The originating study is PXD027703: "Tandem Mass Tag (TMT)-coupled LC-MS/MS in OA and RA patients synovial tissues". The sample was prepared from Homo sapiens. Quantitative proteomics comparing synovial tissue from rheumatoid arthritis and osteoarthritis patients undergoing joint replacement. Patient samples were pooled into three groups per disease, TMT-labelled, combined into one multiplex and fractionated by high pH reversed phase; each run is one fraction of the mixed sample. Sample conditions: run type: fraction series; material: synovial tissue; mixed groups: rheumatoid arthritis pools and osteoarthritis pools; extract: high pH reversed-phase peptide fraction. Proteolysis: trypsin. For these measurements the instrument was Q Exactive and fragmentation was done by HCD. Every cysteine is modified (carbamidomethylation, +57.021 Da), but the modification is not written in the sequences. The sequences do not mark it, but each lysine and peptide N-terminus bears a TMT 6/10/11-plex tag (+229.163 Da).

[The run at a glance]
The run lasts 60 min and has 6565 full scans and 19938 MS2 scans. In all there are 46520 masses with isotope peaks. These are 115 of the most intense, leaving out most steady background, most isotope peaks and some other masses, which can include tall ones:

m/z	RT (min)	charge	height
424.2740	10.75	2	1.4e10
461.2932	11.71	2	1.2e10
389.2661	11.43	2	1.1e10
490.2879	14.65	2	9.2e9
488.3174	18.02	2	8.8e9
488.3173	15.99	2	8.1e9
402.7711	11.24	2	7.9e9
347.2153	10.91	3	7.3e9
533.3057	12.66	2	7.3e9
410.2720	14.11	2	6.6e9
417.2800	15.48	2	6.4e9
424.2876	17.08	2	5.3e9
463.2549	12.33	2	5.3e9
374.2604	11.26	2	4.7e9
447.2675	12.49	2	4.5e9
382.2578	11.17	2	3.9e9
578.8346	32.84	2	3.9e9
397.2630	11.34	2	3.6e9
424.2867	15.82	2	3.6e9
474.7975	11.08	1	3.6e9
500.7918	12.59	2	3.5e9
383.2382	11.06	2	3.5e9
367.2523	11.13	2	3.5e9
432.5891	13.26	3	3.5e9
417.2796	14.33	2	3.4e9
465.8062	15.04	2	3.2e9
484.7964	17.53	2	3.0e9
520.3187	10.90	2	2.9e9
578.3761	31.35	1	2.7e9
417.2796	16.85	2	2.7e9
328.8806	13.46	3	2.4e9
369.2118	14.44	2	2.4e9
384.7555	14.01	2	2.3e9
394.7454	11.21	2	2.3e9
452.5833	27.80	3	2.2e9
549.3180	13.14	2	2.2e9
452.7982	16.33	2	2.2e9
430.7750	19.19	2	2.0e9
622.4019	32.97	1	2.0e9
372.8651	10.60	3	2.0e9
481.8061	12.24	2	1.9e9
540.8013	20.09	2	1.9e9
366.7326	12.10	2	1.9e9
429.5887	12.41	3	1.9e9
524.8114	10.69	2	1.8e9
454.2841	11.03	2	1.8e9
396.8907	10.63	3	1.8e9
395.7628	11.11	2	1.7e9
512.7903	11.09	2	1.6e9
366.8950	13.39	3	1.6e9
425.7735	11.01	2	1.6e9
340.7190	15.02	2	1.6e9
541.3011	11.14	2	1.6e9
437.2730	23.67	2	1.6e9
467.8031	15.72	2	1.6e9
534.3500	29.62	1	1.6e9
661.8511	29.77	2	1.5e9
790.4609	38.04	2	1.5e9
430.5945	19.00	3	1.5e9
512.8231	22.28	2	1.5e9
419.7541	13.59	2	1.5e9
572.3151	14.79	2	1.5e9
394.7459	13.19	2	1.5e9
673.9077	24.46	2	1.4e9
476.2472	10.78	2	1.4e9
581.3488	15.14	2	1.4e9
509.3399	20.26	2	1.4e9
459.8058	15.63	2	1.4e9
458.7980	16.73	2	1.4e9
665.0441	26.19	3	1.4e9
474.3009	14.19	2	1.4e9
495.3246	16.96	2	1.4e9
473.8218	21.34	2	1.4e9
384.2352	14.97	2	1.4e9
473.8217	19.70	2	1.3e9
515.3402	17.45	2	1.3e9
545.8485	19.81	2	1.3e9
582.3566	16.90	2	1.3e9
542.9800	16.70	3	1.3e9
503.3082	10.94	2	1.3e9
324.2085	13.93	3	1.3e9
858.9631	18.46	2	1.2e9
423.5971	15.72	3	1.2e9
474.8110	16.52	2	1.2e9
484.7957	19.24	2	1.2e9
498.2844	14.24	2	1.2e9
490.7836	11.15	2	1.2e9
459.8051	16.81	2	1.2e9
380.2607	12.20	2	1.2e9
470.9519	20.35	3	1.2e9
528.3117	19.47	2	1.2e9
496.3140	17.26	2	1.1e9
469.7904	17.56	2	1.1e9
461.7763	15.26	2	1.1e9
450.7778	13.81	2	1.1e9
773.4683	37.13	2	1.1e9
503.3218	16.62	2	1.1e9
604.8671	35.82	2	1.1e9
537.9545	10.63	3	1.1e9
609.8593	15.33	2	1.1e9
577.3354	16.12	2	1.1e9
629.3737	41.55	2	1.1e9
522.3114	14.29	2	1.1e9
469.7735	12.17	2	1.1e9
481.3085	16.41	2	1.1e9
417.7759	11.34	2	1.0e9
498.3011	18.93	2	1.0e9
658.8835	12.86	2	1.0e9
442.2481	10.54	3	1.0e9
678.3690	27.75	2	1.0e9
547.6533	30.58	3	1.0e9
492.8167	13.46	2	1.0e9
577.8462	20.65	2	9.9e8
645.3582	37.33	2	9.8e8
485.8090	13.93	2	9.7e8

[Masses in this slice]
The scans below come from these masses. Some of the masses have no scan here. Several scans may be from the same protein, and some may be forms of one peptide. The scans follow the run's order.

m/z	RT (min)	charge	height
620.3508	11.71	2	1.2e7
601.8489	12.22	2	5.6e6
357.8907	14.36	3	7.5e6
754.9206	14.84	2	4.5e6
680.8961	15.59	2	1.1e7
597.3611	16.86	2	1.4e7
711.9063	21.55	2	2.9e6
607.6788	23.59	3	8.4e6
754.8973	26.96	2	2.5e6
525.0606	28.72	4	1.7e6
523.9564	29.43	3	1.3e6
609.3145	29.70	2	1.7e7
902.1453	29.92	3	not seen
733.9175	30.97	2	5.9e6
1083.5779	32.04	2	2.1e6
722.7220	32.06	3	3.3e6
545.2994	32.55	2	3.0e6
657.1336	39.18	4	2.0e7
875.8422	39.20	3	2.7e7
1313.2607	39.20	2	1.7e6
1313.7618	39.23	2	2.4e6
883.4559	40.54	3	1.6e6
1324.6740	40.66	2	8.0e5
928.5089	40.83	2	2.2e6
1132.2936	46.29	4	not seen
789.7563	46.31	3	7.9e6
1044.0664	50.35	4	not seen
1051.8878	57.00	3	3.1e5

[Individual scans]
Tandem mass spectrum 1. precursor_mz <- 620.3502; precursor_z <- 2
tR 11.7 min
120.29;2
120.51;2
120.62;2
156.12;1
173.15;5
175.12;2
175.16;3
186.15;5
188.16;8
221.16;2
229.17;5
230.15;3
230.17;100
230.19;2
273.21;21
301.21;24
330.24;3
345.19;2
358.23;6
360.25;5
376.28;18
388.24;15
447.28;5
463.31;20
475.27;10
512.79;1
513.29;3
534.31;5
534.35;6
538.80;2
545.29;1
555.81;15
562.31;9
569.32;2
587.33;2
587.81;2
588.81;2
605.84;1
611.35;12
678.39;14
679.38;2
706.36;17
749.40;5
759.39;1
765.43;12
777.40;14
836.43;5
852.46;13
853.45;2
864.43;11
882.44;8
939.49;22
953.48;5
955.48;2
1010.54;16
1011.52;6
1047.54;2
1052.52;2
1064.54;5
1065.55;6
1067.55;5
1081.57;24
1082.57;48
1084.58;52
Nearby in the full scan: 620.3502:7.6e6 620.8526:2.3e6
Fragment ions:
376.28 y1 +K
463.31 y2 +S
534.35 y3 +A
765.43 y6 +SGS
852.46 y7 +S
939.49 y8 +S
301.21 b1 +A
388.24 b2 +S
475.27 b3 +S
562.31 b4 +S
706.36 b6 +GS
777.40 b7 +A
864.43 b8 +S
759.39 b7-H2O
273.21 a1
360.25 a2
447.28 a3
534.31 a4
749.40 a7
836.43 a8
611.35 parent-H2O²⁺
230.17 tag ion
Best hit: ASSSGSASK (99%)

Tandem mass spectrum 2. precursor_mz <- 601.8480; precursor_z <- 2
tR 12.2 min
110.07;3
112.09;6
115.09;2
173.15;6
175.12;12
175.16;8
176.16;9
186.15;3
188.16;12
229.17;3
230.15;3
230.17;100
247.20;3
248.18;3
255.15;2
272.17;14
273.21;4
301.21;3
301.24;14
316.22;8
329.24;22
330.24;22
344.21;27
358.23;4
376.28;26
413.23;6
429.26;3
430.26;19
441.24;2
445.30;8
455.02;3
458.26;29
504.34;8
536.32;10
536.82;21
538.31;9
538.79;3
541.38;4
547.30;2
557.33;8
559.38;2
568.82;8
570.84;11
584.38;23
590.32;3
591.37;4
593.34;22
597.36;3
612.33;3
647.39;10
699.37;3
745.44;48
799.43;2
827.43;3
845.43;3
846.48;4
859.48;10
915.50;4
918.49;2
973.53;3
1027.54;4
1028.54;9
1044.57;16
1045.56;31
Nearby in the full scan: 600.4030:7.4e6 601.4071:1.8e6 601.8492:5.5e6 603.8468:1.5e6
Fragment ions:
376.28 y1 +K
504.34 y2 +Q
591.37 y3 +S
745.44 y5 +PG
859.48 y6 +N
344.21 b1 +N
458.26 b2 +N
612.33 b4 +PG
699.37 b5 +S
441.24 b2-NH3
316.22 a1
430.26 a2
593.34 parent-NH3²⁺
230.17 tag ion
Best hit: NNPGSQK (99%)

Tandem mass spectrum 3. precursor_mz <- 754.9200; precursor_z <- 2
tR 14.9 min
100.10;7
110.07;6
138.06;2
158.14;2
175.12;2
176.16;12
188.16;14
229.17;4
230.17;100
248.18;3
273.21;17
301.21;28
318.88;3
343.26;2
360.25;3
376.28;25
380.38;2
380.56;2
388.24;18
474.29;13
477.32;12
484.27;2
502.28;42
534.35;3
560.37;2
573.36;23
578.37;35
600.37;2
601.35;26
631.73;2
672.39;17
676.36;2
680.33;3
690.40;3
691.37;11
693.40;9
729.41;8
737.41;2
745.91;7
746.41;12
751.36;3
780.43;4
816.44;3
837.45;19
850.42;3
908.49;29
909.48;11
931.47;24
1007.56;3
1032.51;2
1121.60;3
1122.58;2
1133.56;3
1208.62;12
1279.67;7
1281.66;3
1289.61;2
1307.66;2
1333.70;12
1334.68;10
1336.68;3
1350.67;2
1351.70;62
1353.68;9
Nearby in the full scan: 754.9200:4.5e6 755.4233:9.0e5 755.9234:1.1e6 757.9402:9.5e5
Fragment ions:
376.28 y1 +K
477.32 y2 +T
578.37 y3 +T
693.40 y4 +D
780.43 y5 +S
837.45 y6 +G
908.49 y7 +A
1007.56 y8 +V
1121.60 y9 +N
1208.62 y10 +S
301.21 b1 +A
388.24 b2 +S
502.28 b3 +N
601.35 b4 +V
672.39 b5 +A
729.41 b6 +G
816.44 b7 +S
931.47 b8 +D
1032.51 b9 +T
1133.56 b10 +T
560.37 y3-H2O
676.36 y4-NH3
484.27 b3-H2O
273.21 a1
360.25 a2
474.29 a3
573.36 a4
745.91 parent-H2O²⁺
746.41 parent-NH3²⁺
230.17 tag ion
Best hit: ASNVAGSDTTK (99%)

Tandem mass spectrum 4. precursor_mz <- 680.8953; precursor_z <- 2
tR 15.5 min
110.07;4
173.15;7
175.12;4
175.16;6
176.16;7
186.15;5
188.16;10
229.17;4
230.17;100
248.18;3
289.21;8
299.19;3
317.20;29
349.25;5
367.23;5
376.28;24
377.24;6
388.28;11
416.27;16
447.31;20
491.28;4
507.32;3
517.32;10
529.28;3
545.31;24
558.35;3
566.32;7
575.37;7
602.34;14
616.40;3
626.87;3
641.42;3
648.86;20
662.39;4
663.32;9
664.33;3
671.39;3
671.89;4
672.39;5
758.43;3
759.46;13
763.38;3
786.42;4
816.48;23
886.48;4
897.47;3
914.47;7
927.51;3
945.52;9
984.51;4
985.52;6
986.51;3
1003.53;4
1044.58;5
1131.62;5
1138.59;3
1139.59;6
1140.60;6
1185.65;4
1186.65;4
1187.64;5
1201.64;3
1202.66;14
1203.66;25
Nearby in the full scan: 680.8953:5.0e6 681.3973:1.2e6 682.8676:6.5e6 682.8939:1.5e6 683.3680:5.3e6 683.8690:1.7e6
Fragment ions:
376.28 y1 +K
447.31 y2 +A
575.37 y3 +Q
759.46 y5 +PS
816.48 y6 +G
945.52 y7 +E
1044.58 y8 +V
317.20 b1 +S
416.27 b2 +V
545.31 b3 +E
602.34 b4 +G
786.42 b6 +PS
914.47 b7 +Q
985.52 b8 +A
558.35 y3-NH3
927.51 y7-H2O
289.21 a1
388.28 a2
517.32 a3
758.43 a6
886.48 a7
671.89 parent-H2O²⁺
672.39 parent-NH3²⁺
230.17 tag ion
Best hit: SVEGPSQAK (99%)

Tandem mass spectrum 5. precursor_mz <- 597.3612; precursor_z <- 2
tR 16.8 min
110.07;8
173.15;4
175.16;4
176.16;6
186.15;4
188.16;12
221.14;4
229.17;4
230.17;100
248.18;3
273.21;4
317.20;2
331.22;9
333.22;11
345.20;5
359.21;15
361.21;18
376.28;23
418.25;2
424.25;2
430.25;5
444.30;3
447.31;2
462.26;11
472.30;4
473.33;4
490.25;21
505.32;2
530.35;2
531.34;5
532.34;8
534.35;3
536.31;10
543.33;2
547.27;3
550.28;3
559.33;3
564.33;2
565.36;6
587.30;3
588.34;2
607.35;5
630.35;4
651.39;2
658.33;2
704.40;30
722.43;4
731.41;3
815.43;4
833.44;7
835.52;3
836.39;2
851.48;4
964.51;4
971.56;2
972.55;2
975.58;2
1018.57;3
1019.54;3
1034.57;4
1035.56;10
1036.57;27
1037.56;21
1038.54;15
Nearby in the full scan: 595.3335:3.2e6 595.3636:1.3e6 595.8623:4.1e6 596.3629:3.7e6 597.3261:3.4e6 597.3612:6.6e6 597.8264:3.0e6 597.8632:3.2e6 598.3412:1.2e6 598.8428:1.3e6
Fragment ions:
376.28 y1 +K
447.31 y2 +A
534.35 y3 +S
722.43 y5 +ST
835.52 y6 +I
418.25 y6²⁺
359.21 b1 +E
472.30 b2 +I
559.33 b3 +S
331.22 a1
444.30 a2
531.34 a3
230.17 tag ion
Best hit: EISTSAK (99%)

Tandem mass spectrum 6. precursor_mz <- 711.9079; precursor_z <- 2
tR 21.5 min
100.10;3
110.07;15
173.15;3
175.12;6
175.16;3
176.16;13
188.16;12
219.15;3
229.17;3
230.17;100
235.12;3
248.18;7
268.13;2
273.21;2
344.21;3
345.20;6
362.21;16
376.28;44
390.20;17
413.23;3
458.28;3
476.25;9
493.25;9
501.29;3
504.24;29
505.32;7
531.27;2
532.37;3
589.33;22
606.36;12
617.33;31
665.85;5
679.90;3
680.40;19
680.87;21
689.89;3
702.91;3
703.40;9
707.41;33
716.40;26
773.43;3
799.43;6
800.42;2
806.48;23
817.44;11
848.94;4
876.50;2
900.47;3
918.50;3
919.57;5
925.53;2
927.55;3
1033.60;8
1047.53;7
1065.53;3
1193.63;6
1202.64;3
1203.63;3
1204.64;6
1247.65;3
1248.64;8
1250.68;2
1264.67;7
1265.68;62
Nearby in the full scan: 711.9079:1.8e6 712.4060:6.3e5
Fragment ions:
376.28 y1 +K
505.32 y2 +E
606.36 y3 +T
707.41 y4 +T
806.48 y5 +V
919.57 y6 +I
1033.60 y7 +N
390.20 b1 +C
504.24 b2 +N
617.33 b3 +I
716.40 b4 +V
817.44 b5 +T
918.50 b6 +T
1047.53 b7 +E
345.20 y4-H2O²⁺
799.43 b5-H2O
800.42 b5-NH3
900.47 b6-H2O
362.21 a1
476.25 a2
589.33 a3
702.91 parent-H2O²⁺
703.40 parent-NH3²⁺
230.17 tag ion
Best hit: CNIVTTEK (99%)

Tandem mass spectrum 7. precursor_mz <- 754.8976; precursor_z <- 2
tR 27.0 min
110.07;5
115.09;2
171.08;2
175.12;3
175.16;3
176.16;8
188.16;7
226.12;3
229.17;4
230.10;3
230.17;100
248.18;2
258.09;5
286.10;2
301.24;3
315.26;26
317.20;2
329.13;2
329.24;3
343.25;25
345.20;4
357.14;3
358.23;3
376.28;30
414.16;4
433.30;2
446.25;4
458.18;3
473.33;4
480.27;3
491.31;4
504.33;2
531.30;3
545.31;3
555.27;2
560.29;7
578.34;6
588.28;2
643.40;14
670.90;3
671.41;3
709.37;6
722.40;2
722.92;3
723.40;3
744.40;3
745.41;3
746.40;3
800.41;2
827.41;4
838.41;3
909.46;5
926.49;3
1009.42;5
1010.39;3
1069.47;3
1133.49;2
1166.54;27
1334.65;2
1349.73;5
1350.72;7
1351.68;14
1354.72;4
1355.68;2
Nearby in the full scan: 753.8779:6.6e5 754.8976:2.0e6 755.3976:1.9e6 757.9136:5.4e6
Fragment ions:
376.28 y1 +K
491.31 y2 +D
578.34 y3 +S
709.37 y4 +M
838.41 y5 +E
909.46 y6 +A
1166.54 y8 +PC
343.25 b1 +I
800.41 b5
315.26 a1
329.13 PCA internal
230.17 tag ion
Best hit: IPCAEMSDK (99%)

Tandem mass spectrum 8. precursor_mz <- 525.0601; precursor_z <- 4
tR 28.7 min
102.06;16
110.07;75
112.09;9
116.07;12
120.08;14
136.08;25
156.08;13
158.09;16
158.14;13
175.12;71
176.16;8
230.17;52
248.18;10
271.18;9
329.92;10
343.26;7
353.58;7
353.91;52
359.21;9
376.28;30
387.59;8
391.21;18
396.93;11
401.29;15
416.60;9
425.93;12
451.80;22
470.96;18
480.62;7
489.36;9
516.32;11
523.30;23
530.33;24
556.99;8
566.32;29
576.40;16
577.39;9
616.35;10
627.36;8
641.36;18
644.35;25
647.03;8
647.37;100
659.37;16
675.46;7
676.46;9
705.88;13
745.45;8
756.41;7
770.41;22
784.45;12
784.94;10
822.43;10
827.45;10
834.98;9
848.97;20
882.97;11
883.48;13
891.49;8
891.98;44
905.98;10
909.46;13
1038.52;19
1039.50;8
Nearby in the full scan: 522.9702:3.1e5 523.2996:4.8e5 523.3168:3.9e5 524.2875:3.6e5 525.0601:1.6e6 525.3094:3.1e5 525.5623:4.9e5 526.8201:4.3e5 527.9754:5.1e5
Fragment ions:
175.12 y1 +R
401.29 y3 +LL
530.33 y4 +E
659.37 y5 +E
822.43 y6 +Y
909.46 y7 +S
1038.52 y8 +E
353.91 b3³⁺ +KKD
396.93 b4³⁺ +E
425.93 b5³⁺ +S
784.45 b7²⁺ +YE
523.30 b7³⁺
848.97 b8²⁺ +E
566.32 b8³⁺
158.09 y1-NH3
271.18 y2-NH3
641.36 y5-H2O
102.06 E immonium
112.09 R-NH3 immonium
136.08 Y immonium
230.17 tag ion
Best hit: KKDESYEELLR (99%)

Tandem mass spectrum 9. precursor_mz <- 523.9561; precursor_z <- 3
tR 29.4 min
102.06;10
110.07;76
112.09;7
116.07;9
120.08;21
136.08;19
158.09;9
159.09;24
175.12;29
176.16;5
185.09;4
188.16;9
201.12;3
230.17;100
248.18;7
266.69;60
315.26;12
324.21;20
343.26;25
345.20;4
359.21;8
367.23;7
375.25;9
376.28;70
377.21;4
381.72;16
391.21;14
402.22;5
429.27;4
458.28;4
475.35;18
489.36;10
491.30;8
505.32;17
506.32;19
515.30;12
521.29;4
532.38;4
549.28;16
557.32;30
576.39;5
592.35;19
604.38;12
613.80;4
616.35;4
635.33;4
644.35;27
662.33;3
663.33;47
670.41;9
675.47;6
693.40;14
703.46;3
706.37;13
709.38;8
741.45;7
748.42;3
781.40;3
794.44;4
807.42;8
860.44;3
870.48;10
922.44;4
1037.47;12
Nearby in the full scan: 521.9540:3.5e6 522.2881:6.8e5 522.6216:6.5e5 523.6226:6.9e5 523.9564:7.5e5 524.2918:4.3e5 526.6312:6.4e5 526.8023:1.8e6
Fragment ions:
376.28 y1 +K
505.32 y2 +E
592.35 y3 +S
693.40 y4 +T
345.20 b1 +D
402.22 b2 +G
549.28 b3 +F
663.33 b4 +N
860.44 b6-NH3
521.29 a3
635.33 a4
102.06 E immonium
120.08 F immonium
230.17 tag ion
Best hit: DGFNITTSEK (99%)

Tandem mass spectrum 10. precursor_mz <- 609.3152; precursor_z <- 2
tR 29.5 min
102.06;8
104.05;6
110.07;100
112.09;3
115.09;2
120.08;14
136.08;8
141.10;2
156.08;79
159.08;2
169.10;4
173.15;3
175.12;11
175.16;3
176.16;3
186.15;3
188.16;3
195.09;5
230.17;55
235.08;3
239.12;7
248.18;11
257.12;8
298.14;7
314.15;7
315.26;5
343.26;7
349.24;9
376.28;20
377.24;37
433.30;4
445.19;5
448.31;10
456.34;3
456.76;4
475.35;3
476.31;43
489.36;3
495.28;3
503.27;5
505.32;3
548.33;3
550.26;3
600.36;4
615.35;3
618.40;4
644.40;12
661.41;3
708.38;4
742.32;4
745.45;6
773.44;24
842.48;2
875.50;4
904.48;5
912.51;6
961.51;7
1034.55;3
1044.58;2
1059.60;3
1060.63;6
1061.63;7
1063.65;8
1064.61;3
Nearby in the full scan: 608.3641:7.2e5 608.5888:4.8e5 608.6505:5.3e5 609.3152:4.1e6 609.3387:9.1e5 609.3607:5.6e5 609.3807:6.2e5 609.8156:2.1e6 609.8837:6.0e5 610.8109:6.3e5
Fragment ions:
156.08 y1 +H
257.12 y2 +T
314.15 y3 +G
445.19 y4 +M
742.32 y7 +PAE
377.24 b1 +F
476.31 b2 +V
644.40 b4 +PA
773.44 b5 +E
904.48 b6 +M
961.51 b7 +G
239.12 y2-H2O
349.24 a1
448.31 a2
745.45 a5
141.10 PA-CO internal
159.08 GT internal
169.10 PA internal
298.14 PAE internal
102.06 E immonium
104.05 M immonium
110.07 H immonium
120.08 F immonium
230.17 tag ion
Best hit: FVPAEMGTH (99%)

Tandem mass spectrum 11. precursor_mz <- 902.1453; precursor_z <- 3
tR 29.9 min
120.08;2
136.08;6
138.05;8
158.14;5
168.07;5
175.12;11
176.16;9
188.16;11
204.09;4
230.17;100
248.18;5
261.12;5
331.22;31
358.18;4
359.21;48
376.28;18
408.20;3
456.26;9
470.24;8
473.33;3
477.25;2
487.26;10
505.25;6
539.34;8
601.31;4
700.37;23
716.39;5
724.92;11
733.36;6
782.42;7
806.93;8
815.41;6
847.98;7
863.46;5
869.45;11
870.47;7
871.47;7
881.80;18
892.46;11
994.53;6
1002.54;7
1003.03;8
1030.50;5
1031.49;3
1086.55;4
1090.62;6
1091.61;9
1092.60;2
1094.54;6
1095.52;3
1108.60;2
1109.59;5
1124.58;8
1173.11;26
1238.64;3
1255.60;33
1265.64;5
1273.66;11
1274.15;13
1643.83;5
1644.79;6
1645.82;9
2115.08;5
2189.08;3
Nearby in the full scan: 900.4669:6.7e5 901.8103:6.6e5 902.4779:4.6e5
Fragment ions:
175.12 y1 +R
487.26 y4 +PNT
601.31 y5 +N
700.37 y6 +V
815.41 y7 +D
1030.50 y9 +SQ
1255.60 y11 +PQ
806.93 y12²⁺ +K
871.47 y13²⁺ +E
994.53 y15²⁺ +FV
1124.58 y17²⁺ +PY
1173.11 y18²⁺ +P
782.42 y18³⁺
359.21 b1 +E
456.26 b2 +P
716.39 b4 +PY
863.46 b5 +F
724.92 b8²⁺ +VEK
1002.54 b13²⁺
470.24 y4-NH3
331.22 a1
261.12 PY internal
358.18 PPY internal
408.20 PYF internal
505.25 PPYF internal
733.36 PPYFVE internal
120.08 F immonium
136.08 Y immonium
230.17 tag ion
Best hit: EPPYFVEKPQSQDVNPNTR selected as M+1 (99%)

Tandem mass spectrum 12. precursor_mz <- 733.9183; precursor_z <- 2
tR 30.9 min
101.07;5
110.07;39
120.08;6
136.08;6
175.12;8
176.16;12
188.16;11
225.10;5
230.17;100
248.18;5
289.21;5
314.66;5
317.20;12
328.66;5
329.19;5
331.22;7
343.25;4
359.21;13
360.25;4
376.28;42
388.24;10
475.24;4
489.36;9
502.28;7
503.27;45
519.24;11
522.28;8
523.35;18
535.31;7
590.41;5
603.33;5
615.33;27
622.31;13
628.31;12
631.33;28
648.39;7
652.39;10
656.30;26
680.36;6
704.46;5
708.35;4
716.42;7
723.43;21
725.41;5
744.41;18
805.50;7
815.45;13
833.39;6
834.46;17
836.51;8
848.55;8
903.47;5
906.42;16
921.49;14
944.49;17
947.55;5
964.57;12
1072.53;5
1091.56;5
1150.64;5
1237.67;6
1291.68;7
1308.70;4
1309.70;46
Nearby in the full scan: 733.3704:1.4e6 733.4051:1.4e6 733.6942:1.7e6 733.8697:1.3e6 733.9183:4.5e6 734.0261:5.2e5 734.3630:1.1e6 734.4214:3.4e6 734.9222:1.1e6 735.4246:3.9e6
Fragment ions:
376.28 y1 +K
523.35 y2 +F
652.39 y3 +E
723.43 y4 +A
836.51 y5 +I
964.57 y6 +Q
1150.64 y8 +AD
317.20 b1 +S
388.24 b2 +A
503.27 b3 +D
631.33 b4 +Q
744.41 b5 +I
815.45 b6 +A
944.49 b7 +E
1091.56 b8 +F
289.21 a1
360.25 a2
603.33 a4
716.42 a5
101.07 Q immonium
120.08 F immonium
230.17 tag ion
Best hit: SADQIAEFK (99%)

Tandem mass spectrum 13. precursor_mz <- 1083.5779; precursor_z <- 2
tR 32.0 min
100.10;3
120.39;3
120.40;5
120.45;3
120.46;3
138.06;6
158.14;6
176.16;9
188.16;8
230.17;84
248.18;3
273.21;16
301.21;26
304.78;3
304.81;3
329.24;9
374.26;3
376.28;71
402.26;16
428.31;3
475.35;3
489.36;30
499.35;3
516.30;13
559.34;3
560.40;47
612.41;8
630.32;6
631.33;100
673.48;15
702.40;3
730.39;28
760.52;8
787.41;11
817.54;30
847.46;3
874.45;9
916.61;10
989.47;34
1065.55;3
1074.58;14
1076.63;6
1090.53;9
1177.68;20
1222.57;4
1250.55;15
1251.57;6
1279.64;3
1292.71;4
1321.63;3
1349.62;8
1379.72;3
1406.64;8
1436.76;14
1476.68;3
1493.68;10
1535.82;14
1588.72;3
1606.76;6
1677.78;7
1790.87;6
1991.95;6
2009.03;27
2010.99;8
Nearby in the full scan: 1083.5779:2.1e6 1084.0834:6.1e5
Fragment ions:
376.28 y1 +K
489.36 y2 +L
560.40 y3 +A
673.48 y4 +I
760.52 y5 +S
817.54 y6 +G
916.61 y7 +V
1076.63 y8 +C
1177.68 y9 +T
1292.71 y10 +D
1436.76 y12 +GS
1535.82 y13 +V
301.21 b1 +A
402.26 b2 +T
516.30 b3 +N
631.33 b4 +D
730.39 b5 +V
787.41 b6 +G
874.45 b7 +S
989.47 b8 +D
1090.53 b9 +T
1250.55 b10 +C
1349.62 b11 +V
1406.64 b12 +G
1493.68 b13 +S
1606.76 b14 +I
1677.78 b15 +A
1790.87 b16 +L
273.21 a1
374.26 a2
702.40 a5
1222.57 a10
1321.63 a11
1074.58 parent-H2O²⁺
230.17 tag ion
Best hit: ATNDVGSDTCVGSIALK (99%)

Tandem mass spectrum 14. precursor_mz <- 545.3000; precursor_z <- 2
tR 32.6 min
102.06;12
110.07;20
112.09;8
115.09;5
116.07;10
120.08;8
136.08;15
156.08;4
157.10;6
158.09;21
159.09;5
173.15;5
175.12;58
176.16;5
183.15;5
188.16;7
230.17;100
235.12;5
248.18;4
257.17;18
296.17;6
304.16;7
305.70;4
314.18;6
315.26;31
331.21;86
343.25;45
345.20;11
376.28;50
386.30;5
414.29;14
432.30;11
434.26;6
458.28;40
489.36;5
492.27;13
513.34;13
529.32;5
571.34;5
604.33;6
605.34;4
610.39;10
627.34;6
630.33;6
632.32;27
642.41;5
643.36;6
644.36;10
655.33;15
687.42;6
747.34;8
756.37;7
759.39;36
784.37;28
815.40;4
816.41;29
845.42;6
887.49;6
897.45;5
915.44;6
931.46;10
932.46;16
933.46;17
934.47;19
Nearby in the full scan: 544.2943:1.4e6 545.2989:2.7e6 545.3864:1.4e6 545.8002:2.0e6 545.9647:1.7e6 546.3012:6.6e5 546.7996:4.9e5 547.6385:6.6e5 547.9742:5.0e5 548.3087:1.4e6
Fragment ions:
175.12 y1 +R
331.21 y3 +GV
632.32 y5 +WD
747.34 y6 +D
343.25 b1 +L
458.28 b2 +D
644.36 b3 +W
759.39 b4 +D
816.41 b5 +G
158.09 y1-NH3
314.18 y3-NH3
315.26 a1
157.10 GV internal
112.09 R-NH3 immonium
159.09 W immonium
230.17 tag ion
Best hit: LDWDGVR (98%)

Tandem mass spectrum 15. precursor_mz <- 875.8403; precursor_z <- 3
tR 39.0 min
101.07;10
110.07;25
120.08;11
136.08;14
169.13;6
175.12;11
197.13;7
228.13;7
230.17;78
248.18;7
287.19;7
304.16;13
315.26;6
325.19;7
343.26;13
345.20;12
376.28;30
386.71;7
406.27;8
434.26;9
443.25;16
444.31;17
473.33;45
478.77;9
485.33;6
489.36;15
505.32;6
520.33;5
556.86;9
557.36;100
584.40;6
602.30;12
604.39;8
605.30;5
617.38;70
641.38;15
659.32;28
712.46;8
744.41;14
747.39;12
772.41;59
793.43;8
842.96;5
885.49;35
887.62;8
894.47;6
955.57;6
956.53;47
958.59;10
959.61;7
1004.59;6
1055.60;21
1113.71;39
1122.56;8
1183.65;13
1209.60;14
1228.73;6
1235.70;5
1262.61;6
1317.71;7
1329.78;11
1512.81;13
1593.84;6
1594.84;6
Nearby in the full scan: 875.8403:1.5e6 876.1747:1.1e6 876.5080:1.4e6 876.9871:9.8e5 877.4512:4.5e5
Fragment ions:
376.28 y1 +K
473.33 y2 +P
444.31 y4²⁺ +GK
1113.71 y6 +PE
557.36 y6²⁺
1228.73 y7 +D
1329.78 y8 +T
345.20 b1 +D
602.30 b4 +AGE
659.32 b5 +G
772.41 b6 +L
885.49 b7 +L
956.53 b8 +A
1055.60 b9 +V
1183.65 b10 +Q
1512.81 b13 +ITD
744.41 a6
228.13 VQ internal
641.38 PEGK internal
101.07 Q immonium
230.17 tag ion
Best hit: DAGEGLLAVQITDPEGKPK (99%)

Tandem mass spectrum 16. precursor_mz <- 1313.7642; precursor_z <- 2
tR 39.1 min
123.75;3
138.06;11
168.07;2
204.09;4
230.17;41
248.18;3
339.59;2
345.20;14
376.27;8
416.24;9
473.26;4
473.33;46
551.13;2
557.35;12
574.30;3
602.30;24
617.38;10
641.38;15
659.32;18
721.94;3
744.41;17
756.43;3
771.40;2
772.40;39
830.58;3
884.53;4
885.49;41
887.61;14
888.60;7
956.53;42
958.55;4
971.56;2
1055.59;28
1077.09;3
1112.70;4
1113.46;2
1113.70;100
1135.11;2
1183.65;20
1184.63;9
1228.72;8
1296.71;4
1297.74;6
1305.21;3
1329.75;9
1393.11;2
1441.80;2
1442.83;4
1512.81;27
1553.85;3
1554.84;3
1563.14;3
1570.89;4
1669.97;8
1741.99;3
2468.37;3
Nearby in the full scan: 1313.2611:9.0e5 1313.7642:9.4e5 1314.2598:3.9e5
Fragment ions:
376.27 y1 +K
473.33 y2 +P
830.58 y3 +K
887.61 y4 +G
1113.70 y6 +PE
1228.72 y7 +D
721.94 y9²⁺ +IT
1669.97 y11 +VQ
345.20 b1 +D
416.24 b2 +A
473.26 b3 +G
602.30 b4 +E
659.32 b5 +G
772.40 b6 +L
885.49 b7 +L
956.53 b8 +A
1055.59 b9 +V
1183.65 b10 +Q
1512.81 b13 +ITD
1077.09 b17²⁺
574.30 a4
744.41 a6
641.38 PEGK internal
230.17 tag ion
Best hit: DAGEGLLAVQITDPEGKPK selected as M+1 (99%)

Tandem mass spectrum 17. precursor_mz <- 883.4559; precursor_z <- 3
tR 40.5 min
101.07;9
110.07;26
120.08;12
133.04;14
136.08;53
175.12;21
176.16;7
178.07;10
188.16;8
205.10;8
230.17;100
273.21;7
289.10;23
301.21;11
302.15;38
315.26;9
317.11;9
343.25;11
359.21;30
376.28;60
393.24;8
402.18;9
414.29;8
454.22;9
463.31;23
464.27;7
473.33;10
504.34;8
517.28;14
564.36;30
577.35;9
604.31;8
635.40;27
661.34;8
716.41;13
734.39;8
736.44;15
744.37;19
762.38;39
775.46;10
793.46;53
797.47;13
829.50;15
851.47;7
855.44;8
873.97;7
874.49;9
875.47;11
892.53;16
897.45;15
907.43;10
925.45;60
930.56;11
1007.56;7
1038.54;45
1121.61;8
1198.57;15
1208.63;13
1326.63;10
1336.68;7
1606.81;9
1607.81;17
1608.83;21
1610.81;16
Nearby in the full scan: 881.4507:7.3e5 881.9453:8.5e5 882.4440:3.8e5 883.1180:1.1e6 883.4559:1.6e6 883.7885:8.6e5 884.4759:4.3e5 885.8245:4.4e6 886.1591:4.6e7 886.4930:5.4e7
Fragment ions:
376.28 y1 +K
463.31 y2 +S
564.36 y3 +T
635.40 y4 +A
736.44 y5 +T
793.46 y6 +G
892.53 y7 +V
1007.56 y8 +D
1121.61 y9 +N
1208.63 y10 +S
301.21 b1 +A
517.28 b3 +TD
604.31 b4 +S
661.34 b5 +G
762.38 b6 +T
925.45 b7 +Y
1038.54 b8 +I
1198.57 b9 +C
1326.63 b10 +Q
775.46 y6-H2O
744.37 b6-H2O
907.43 b7-H2O
273.21 a1
734.39 a6
897.45 a7
289.10 CQ internal
317.11 SND internal
402.18 ICQ internal
101.07 Q immonium
133.04 C(cam) immonium
136.08 Y immonium
230.17 tag ion
Best hit: ATDSGTYICQLSNDVGTATSK selected as M+1 (90%)

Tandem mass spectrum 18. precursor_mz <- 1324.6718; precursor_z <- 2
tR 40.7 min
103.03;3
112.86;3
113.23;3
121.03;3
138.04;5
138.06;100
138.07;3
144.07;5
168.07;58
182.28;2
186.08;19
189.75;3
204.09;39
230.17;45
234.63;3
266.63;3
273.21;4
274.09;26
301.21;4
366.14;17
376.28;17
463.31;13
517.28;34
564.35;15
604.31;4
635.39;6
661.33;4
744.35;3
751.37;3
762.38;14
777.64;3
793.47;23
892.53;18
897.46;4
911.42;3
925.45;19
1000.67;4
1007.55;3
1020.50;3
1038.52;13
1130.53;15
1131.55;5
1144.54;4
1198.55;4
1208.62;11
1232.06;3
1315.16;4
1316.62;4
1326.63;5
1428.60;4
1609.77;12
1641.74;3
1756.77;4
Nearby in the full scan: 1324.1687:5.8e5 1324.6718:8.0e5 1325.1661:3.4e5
Fragment ions:
376.28 y1 +K
463.31 y2 +S
564.35 y3 +T
635.39 y4 +A
793.47 y6 +GT
892.53 y7 +V
1007.55 y8 +D
1208.62 y10 +SN
301.21 b1 +A
517.28 b3 +TD
604.31 b4 +S
661.33 b5 +G
762.38 b6 +T
925.45 b7 +Y
1038.52 b8 +I
1198.55 b9 +C
1326.63 b10 +Q
1020.50 b8-H2O
273.21 a1
1315.16 parent-H2O²⁺
230.17 tag ion
Best hit: ATDSGTYICQLSNDVGTATSK selected as M+1 (95%)

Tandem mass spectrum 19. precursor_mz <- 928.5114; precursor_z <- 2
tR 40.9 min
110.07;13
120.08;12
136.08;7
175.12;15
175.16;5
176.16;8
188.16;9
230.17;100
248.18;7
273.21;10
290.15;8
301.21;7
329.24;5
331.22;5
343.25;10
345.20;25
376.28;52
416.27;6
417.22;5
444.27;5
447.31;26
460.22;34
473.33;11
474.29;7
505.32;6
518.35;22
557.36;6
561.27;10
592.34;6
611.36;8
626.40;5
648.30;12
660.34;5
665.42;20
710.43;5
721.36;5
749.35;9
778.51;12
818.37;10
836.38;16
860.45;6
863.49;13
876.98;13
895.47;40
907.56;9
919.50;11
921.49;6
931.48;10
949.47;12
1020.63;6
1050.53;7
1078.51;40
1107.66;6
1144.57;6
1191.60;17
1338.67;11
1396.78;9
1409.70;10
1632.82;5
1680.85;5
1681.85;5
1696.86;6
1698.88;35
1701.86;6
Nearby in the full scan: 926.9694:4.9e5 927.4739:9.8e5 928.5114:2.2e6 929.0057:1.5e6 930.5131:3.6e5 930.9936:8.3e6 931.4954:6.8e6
Fragment ions:
376.28 y1 +K
447.31 y2 +A
518.35 y3 +A
665.42 y4 +F
778.51 y5 +L
907.56 y6 +E
1020.63 y7 +L
1107.66 y8 +S
1396.78 y11 +TST
345.20 b1 +D
460.22 b2 +D
561.27 b3 +T
648.30 b4 +S
749.35 b5 +T
836.38 b6 +S
949.47 b7 +L
1078.51 b8 +E
1191.60 b9 +L
1338.67 b10 +F
1409.70 b11 +A
818.37 b6-H2O
721.36 a5
919.50 parent-H2O²⁺
290.15 FAA internal
120.08 F immonium
230.17 tag ion
Best hit: DDTSTSLELFAAK (99%)

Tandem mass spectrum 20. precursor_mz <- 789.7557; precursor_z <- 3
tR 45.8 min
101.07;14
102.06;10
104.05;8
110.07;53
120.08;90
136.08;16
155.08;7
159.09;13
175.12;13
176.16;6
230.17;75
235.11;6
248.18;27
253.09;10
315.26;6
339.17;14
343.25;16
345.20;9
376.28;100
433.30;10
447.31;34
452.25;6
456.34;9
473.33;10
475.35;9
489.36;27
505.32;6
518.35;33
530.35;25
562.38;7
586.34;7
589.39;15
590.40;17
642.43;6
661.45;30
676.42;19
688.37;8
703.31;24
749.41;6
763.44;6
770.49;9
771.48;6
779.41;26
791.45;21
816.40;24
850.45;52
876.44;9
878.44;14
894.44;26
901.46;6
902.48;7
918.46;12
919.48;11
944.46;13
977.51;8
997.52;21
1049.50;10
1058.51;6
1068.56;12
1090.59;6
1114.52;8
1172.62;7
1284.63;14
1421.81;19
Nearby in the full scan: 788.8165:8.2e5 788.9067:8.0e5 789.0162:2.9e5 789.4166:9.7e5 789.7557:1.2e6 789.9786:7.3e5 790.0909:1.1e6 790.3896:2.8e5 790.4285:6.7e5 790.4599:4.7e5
Fragment ions:
376.28 y1 +K
489.36 y2 +L
590.40 y3 +T
661.45 y4 +A
345.20 b1 +D
703.31 b4 +DEN
816.40 b5 +L
944.46 b6 +Q
1114.52 b8-H2O
101.07 Q immonium
102.06 E immonium
120.08 F immonium
230.17 tag ion
Best hit: DDENLQTSFVDNVATLK (99%)

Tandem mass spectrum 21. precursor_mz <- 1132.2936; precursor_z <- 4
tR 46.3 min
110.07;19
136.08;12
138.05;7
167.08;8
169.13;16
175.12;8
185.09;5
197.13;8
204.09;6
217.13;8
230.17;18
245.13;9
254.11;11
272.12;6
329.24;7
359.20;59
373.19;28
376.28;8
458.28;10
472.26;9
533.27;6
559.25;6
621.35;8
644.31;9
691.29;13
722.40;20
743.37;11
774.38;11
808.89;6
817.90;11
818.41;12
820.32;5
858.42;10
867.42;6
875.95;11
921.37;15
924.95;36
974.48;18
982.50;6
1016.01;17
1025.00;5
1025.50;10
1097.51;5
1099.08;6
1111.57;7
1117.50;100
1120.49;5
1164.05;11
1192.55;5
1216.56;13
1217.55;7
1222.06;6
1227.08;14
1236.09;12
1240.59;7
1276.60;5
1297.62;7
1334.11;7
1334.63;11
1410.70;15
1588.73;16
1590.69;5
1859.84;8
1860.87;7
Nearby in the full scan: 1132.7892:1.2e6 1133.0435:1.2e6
Fragment ions:
175.12 y1 +R
359.20 y3 +PS
691.29 y6 +GCD
820.32 y7 +E
921.37 y8 +T
1117.50 y10 +PV
559.25 y10²⁺
1216.56 y11 +V
1588.73 y14 +PFQ
1859.84 y17 +PSS
329.24 b1 +V
458.28 b2 +E
621.35 b3 +Y
722.40 b4 +T
982.50 b6 +PY
1111.57 b7 +E
1240.59 b8 +E
1297.62 b9 +G
1410.70 b10 +L
774.38 b11²⁺ +H
817.90 b12²⁺ +S
867.42 b13²⁺ +V
924.95 b14²⁺ +D
974.48 b15²⁺ +V
1025.00 b16²⁺ +T
1164.05 b18²⁺ +YD
1192.55 b19²⁺ +G
1236.09 b20²⁺ +S
245.13 y2-NH3
808.89 b12-H2O²⁺
858.42 b13-H2O²⁺
1016.01 b16-H2O²⁺
1227.08 b20-H2O²⁺
167.08 SP-H2O internal
169.13 PV-CO internal
185.09 SP internal
197.13 PV internal
254.11 PSS-H2O internal
272.12 PSS internal
373.19 PFQ internal
472.26 PFQV internal
644.31 PSSPFQ internal
110.07 H immonium
136.08 Y immonium
230.17 tag ion
818.41 b12²⁺ M+1
1025.50 b16²⁺ M+1
Best hit: VEYTPYEEGLHSVDVTYDGSPVPSSPFQVPVTEGCDPSR (90%)

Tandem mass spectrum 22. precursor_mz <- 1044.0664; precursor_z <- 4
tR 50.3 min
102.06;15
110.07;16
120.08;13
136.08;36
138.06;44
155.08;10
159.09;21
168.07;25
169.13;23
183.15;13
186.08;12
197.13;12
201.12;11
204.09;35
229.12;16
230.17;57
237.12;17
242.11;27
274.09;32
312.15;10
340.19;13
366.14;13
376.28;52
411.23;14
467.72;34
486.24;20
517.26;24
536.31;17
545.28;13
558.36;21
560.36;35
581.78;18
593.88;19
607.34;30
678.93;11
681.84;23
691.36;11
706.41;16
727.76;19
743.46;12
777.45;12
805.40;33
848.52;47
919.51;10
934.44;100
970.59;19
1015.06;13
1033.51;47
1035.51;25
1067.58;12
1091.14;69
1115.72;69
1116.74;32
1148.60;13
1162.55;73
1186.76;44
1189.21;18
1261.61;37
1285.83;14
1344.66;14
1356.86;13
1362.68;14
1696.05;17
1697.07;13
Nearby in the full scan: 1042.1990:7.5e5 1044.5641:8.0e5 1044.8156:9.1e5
Fragment ions:
376.28 y1 +K
560.36 y3 +PS
1115.72 y6 +PTK
558.36 y6²⁺
1186.76 y7 +A
593.88 y7²⁺
1285.83 y8 +V
1356.86 y9 +A
678.93 y9²⁺
743.46 y10²⁺ +E
1696.05 y12 +PL
848.52 y12²⁺
970.59 y14²⁺ +PF
1091.14 y17²⁺ +PGS
727.76 y17³⁺
1189.21 y19²⁺ +PV
545.28 b3 +EEG
805.40 b5 +PY
934.44 b6 +E
1033.51 b7 +V
1162.55 b8 +E
1261.61 b9 +V
1362.68 b10 +T
1344.66 b10-H2O
155.08 GP internal
169.13 VP-CO internal
197.13 VP internal
201.12 VT internal
229.12 EV internal
242.11 PGS internal
340.19 PLE internal
411.23 PLEA internal
486.24 PGSPF internal
102.06 E immonium
120.08 F immonium
136.08 Y immonium
230.17 tag ion
Best hit: EEGPYEVEVTYDGVPVPGSPFPLEAVAPTKPSK (99%)

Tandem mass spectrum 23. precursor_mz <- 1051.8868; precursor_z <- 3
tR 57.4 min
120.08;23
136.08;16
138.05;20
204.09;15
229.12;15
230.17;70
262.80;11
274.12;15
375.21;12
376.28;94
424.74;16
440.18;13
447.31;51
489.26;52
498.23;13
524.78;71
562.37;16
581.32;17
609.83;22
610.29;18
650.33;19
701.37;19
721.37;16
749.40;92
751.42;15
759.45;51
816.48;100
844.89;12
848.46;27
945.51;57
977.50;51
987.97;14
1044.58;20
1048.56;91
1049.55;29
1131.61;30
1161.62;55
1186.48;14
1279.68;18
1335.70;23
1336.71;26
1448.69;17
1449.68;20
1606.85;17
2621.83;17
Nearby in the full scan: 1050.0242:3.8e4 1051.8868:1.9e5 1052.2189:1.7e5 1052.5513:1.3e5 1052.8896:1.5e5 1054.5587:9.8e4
Compared with scan 4, the neutral mass is about 1792.86 Da heavier. Shared peaks include that scan's y1, y2, y5, y6, y7 and y8.
Fragment ions:
376.28 y1 +K
447.31 y2 +A
759.45 y5 +PSQ
816.48 y6 +G
945.51 y7 +E
1044.58 y8 +V
1131.61 y9 +S
1335.70 y11 +GF
1606.85 y14 +GTL
650.33 b4
749.40 b5 +V
848.46 b6 +V
977.50 b7 +E
1048.56 b8 +A
1161.62 b9 +I
1448.69 b12 +GDD
120.08 F immonium
230.17 tag ion
1336.71 y11 M+1
1449.68 b12 M+1
Best hit: SADFVVEAIGDDVGTLGFSVEGPSQAK (99%)

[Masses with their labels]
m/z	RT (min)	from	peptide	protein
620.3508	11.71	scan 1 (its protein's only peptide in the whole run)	ASSSGSASK	MAPRE2 (rests on one peptide)
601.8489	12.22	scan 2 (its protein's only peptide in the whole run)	NNPGSQK	PHKB (rests on one peptide)
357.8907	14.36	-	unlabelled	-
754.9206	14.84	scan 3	ASNVAGSDTTK	TTN
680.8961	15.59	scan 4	SVEGPSQAK	FLNA
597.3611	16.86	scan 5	EISTSAK	TTN
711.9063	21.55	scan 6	CNIVTTEK	TTN
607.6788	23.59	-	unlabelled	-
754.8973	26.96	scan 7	IPCAEMSDK	TTN
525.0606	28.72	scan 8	KKDESYEELLR	TTN
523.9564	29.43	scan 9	DGFNITTSEK	TTN
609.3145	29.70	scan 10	FVPAEMGTH	FLNA
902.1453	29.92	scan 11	EPPYFVEKPQSQDVNPNTR selected as M+1	TTN
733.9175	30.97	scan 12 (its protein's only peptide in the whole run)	SADQIAEFK	MYL1 (rests on one peptide)
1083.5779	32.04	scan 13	ATNDVGSDTCVGSIALK	TTN
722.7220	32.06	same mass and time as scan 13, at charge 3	ATNDVGSDTCVGSIALK	TTN
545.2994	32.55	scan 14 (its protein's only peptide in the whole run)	LDWDGVR	LPCAT2 (rests on one peptide)
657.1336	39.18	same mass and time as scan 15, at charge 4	DAGEGLLAVQITDPEGKPK	FLNA
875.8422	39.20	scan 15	DAGEGLLAVQITDPEGKPK	FLNA
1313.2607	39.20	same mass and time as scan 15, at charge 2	DAGEGLLAVQITDPEGKPK	FLNA
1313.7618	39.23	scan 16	DAGEGLLAVQITDPEGKPK selected as M+1	FLNA
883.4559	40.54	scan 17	ATDSGTYICQLSNDVGTATSK selected as M+1	TTN
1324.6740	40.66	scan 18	ATDSGTYICQLSNDVGTATSK selected as M+1	TTN
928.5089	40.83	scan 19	DDTSTSLELFAAK	TTN
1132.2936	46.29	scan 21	VEYTPYEEGLHSVDVTYDGSPVPSSPFQVPVTEGCDPSR	FLNA
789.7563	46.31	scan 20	DDENLQTSFVDNVATLK	TTN
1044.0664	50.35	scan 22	EEGPYEVEVTYDGVPVPGSPFPLEAVAPTKPSK	FLNA
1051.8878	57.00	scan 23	SADFVVEAIGDDVGTLGFSVEGPSQAK	FLNA

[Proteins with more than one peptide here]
- Scans 3, 5, 6, 7, 8, 9, 11, 13, 17, 18, 19 and 20: 11 peptides of Titin (TTN, Q8WZ42). These scans cover residues 2022-2032, 5693-5711, 5746-5779, 6203-6209, 6949-6966, 7144-7160, 7631-7639, 8400-8416 and 9347-9357 of its 34350 residues.
- Scans 4, 10, 15, 16, 21, 22 and 23: 6 peptides of Filamin-A (FLNA, P21333). These scans cover residues 594-620, 1037-1069, 1319-1357, 1574-1592 and 2202-2210 of its 2647 residues.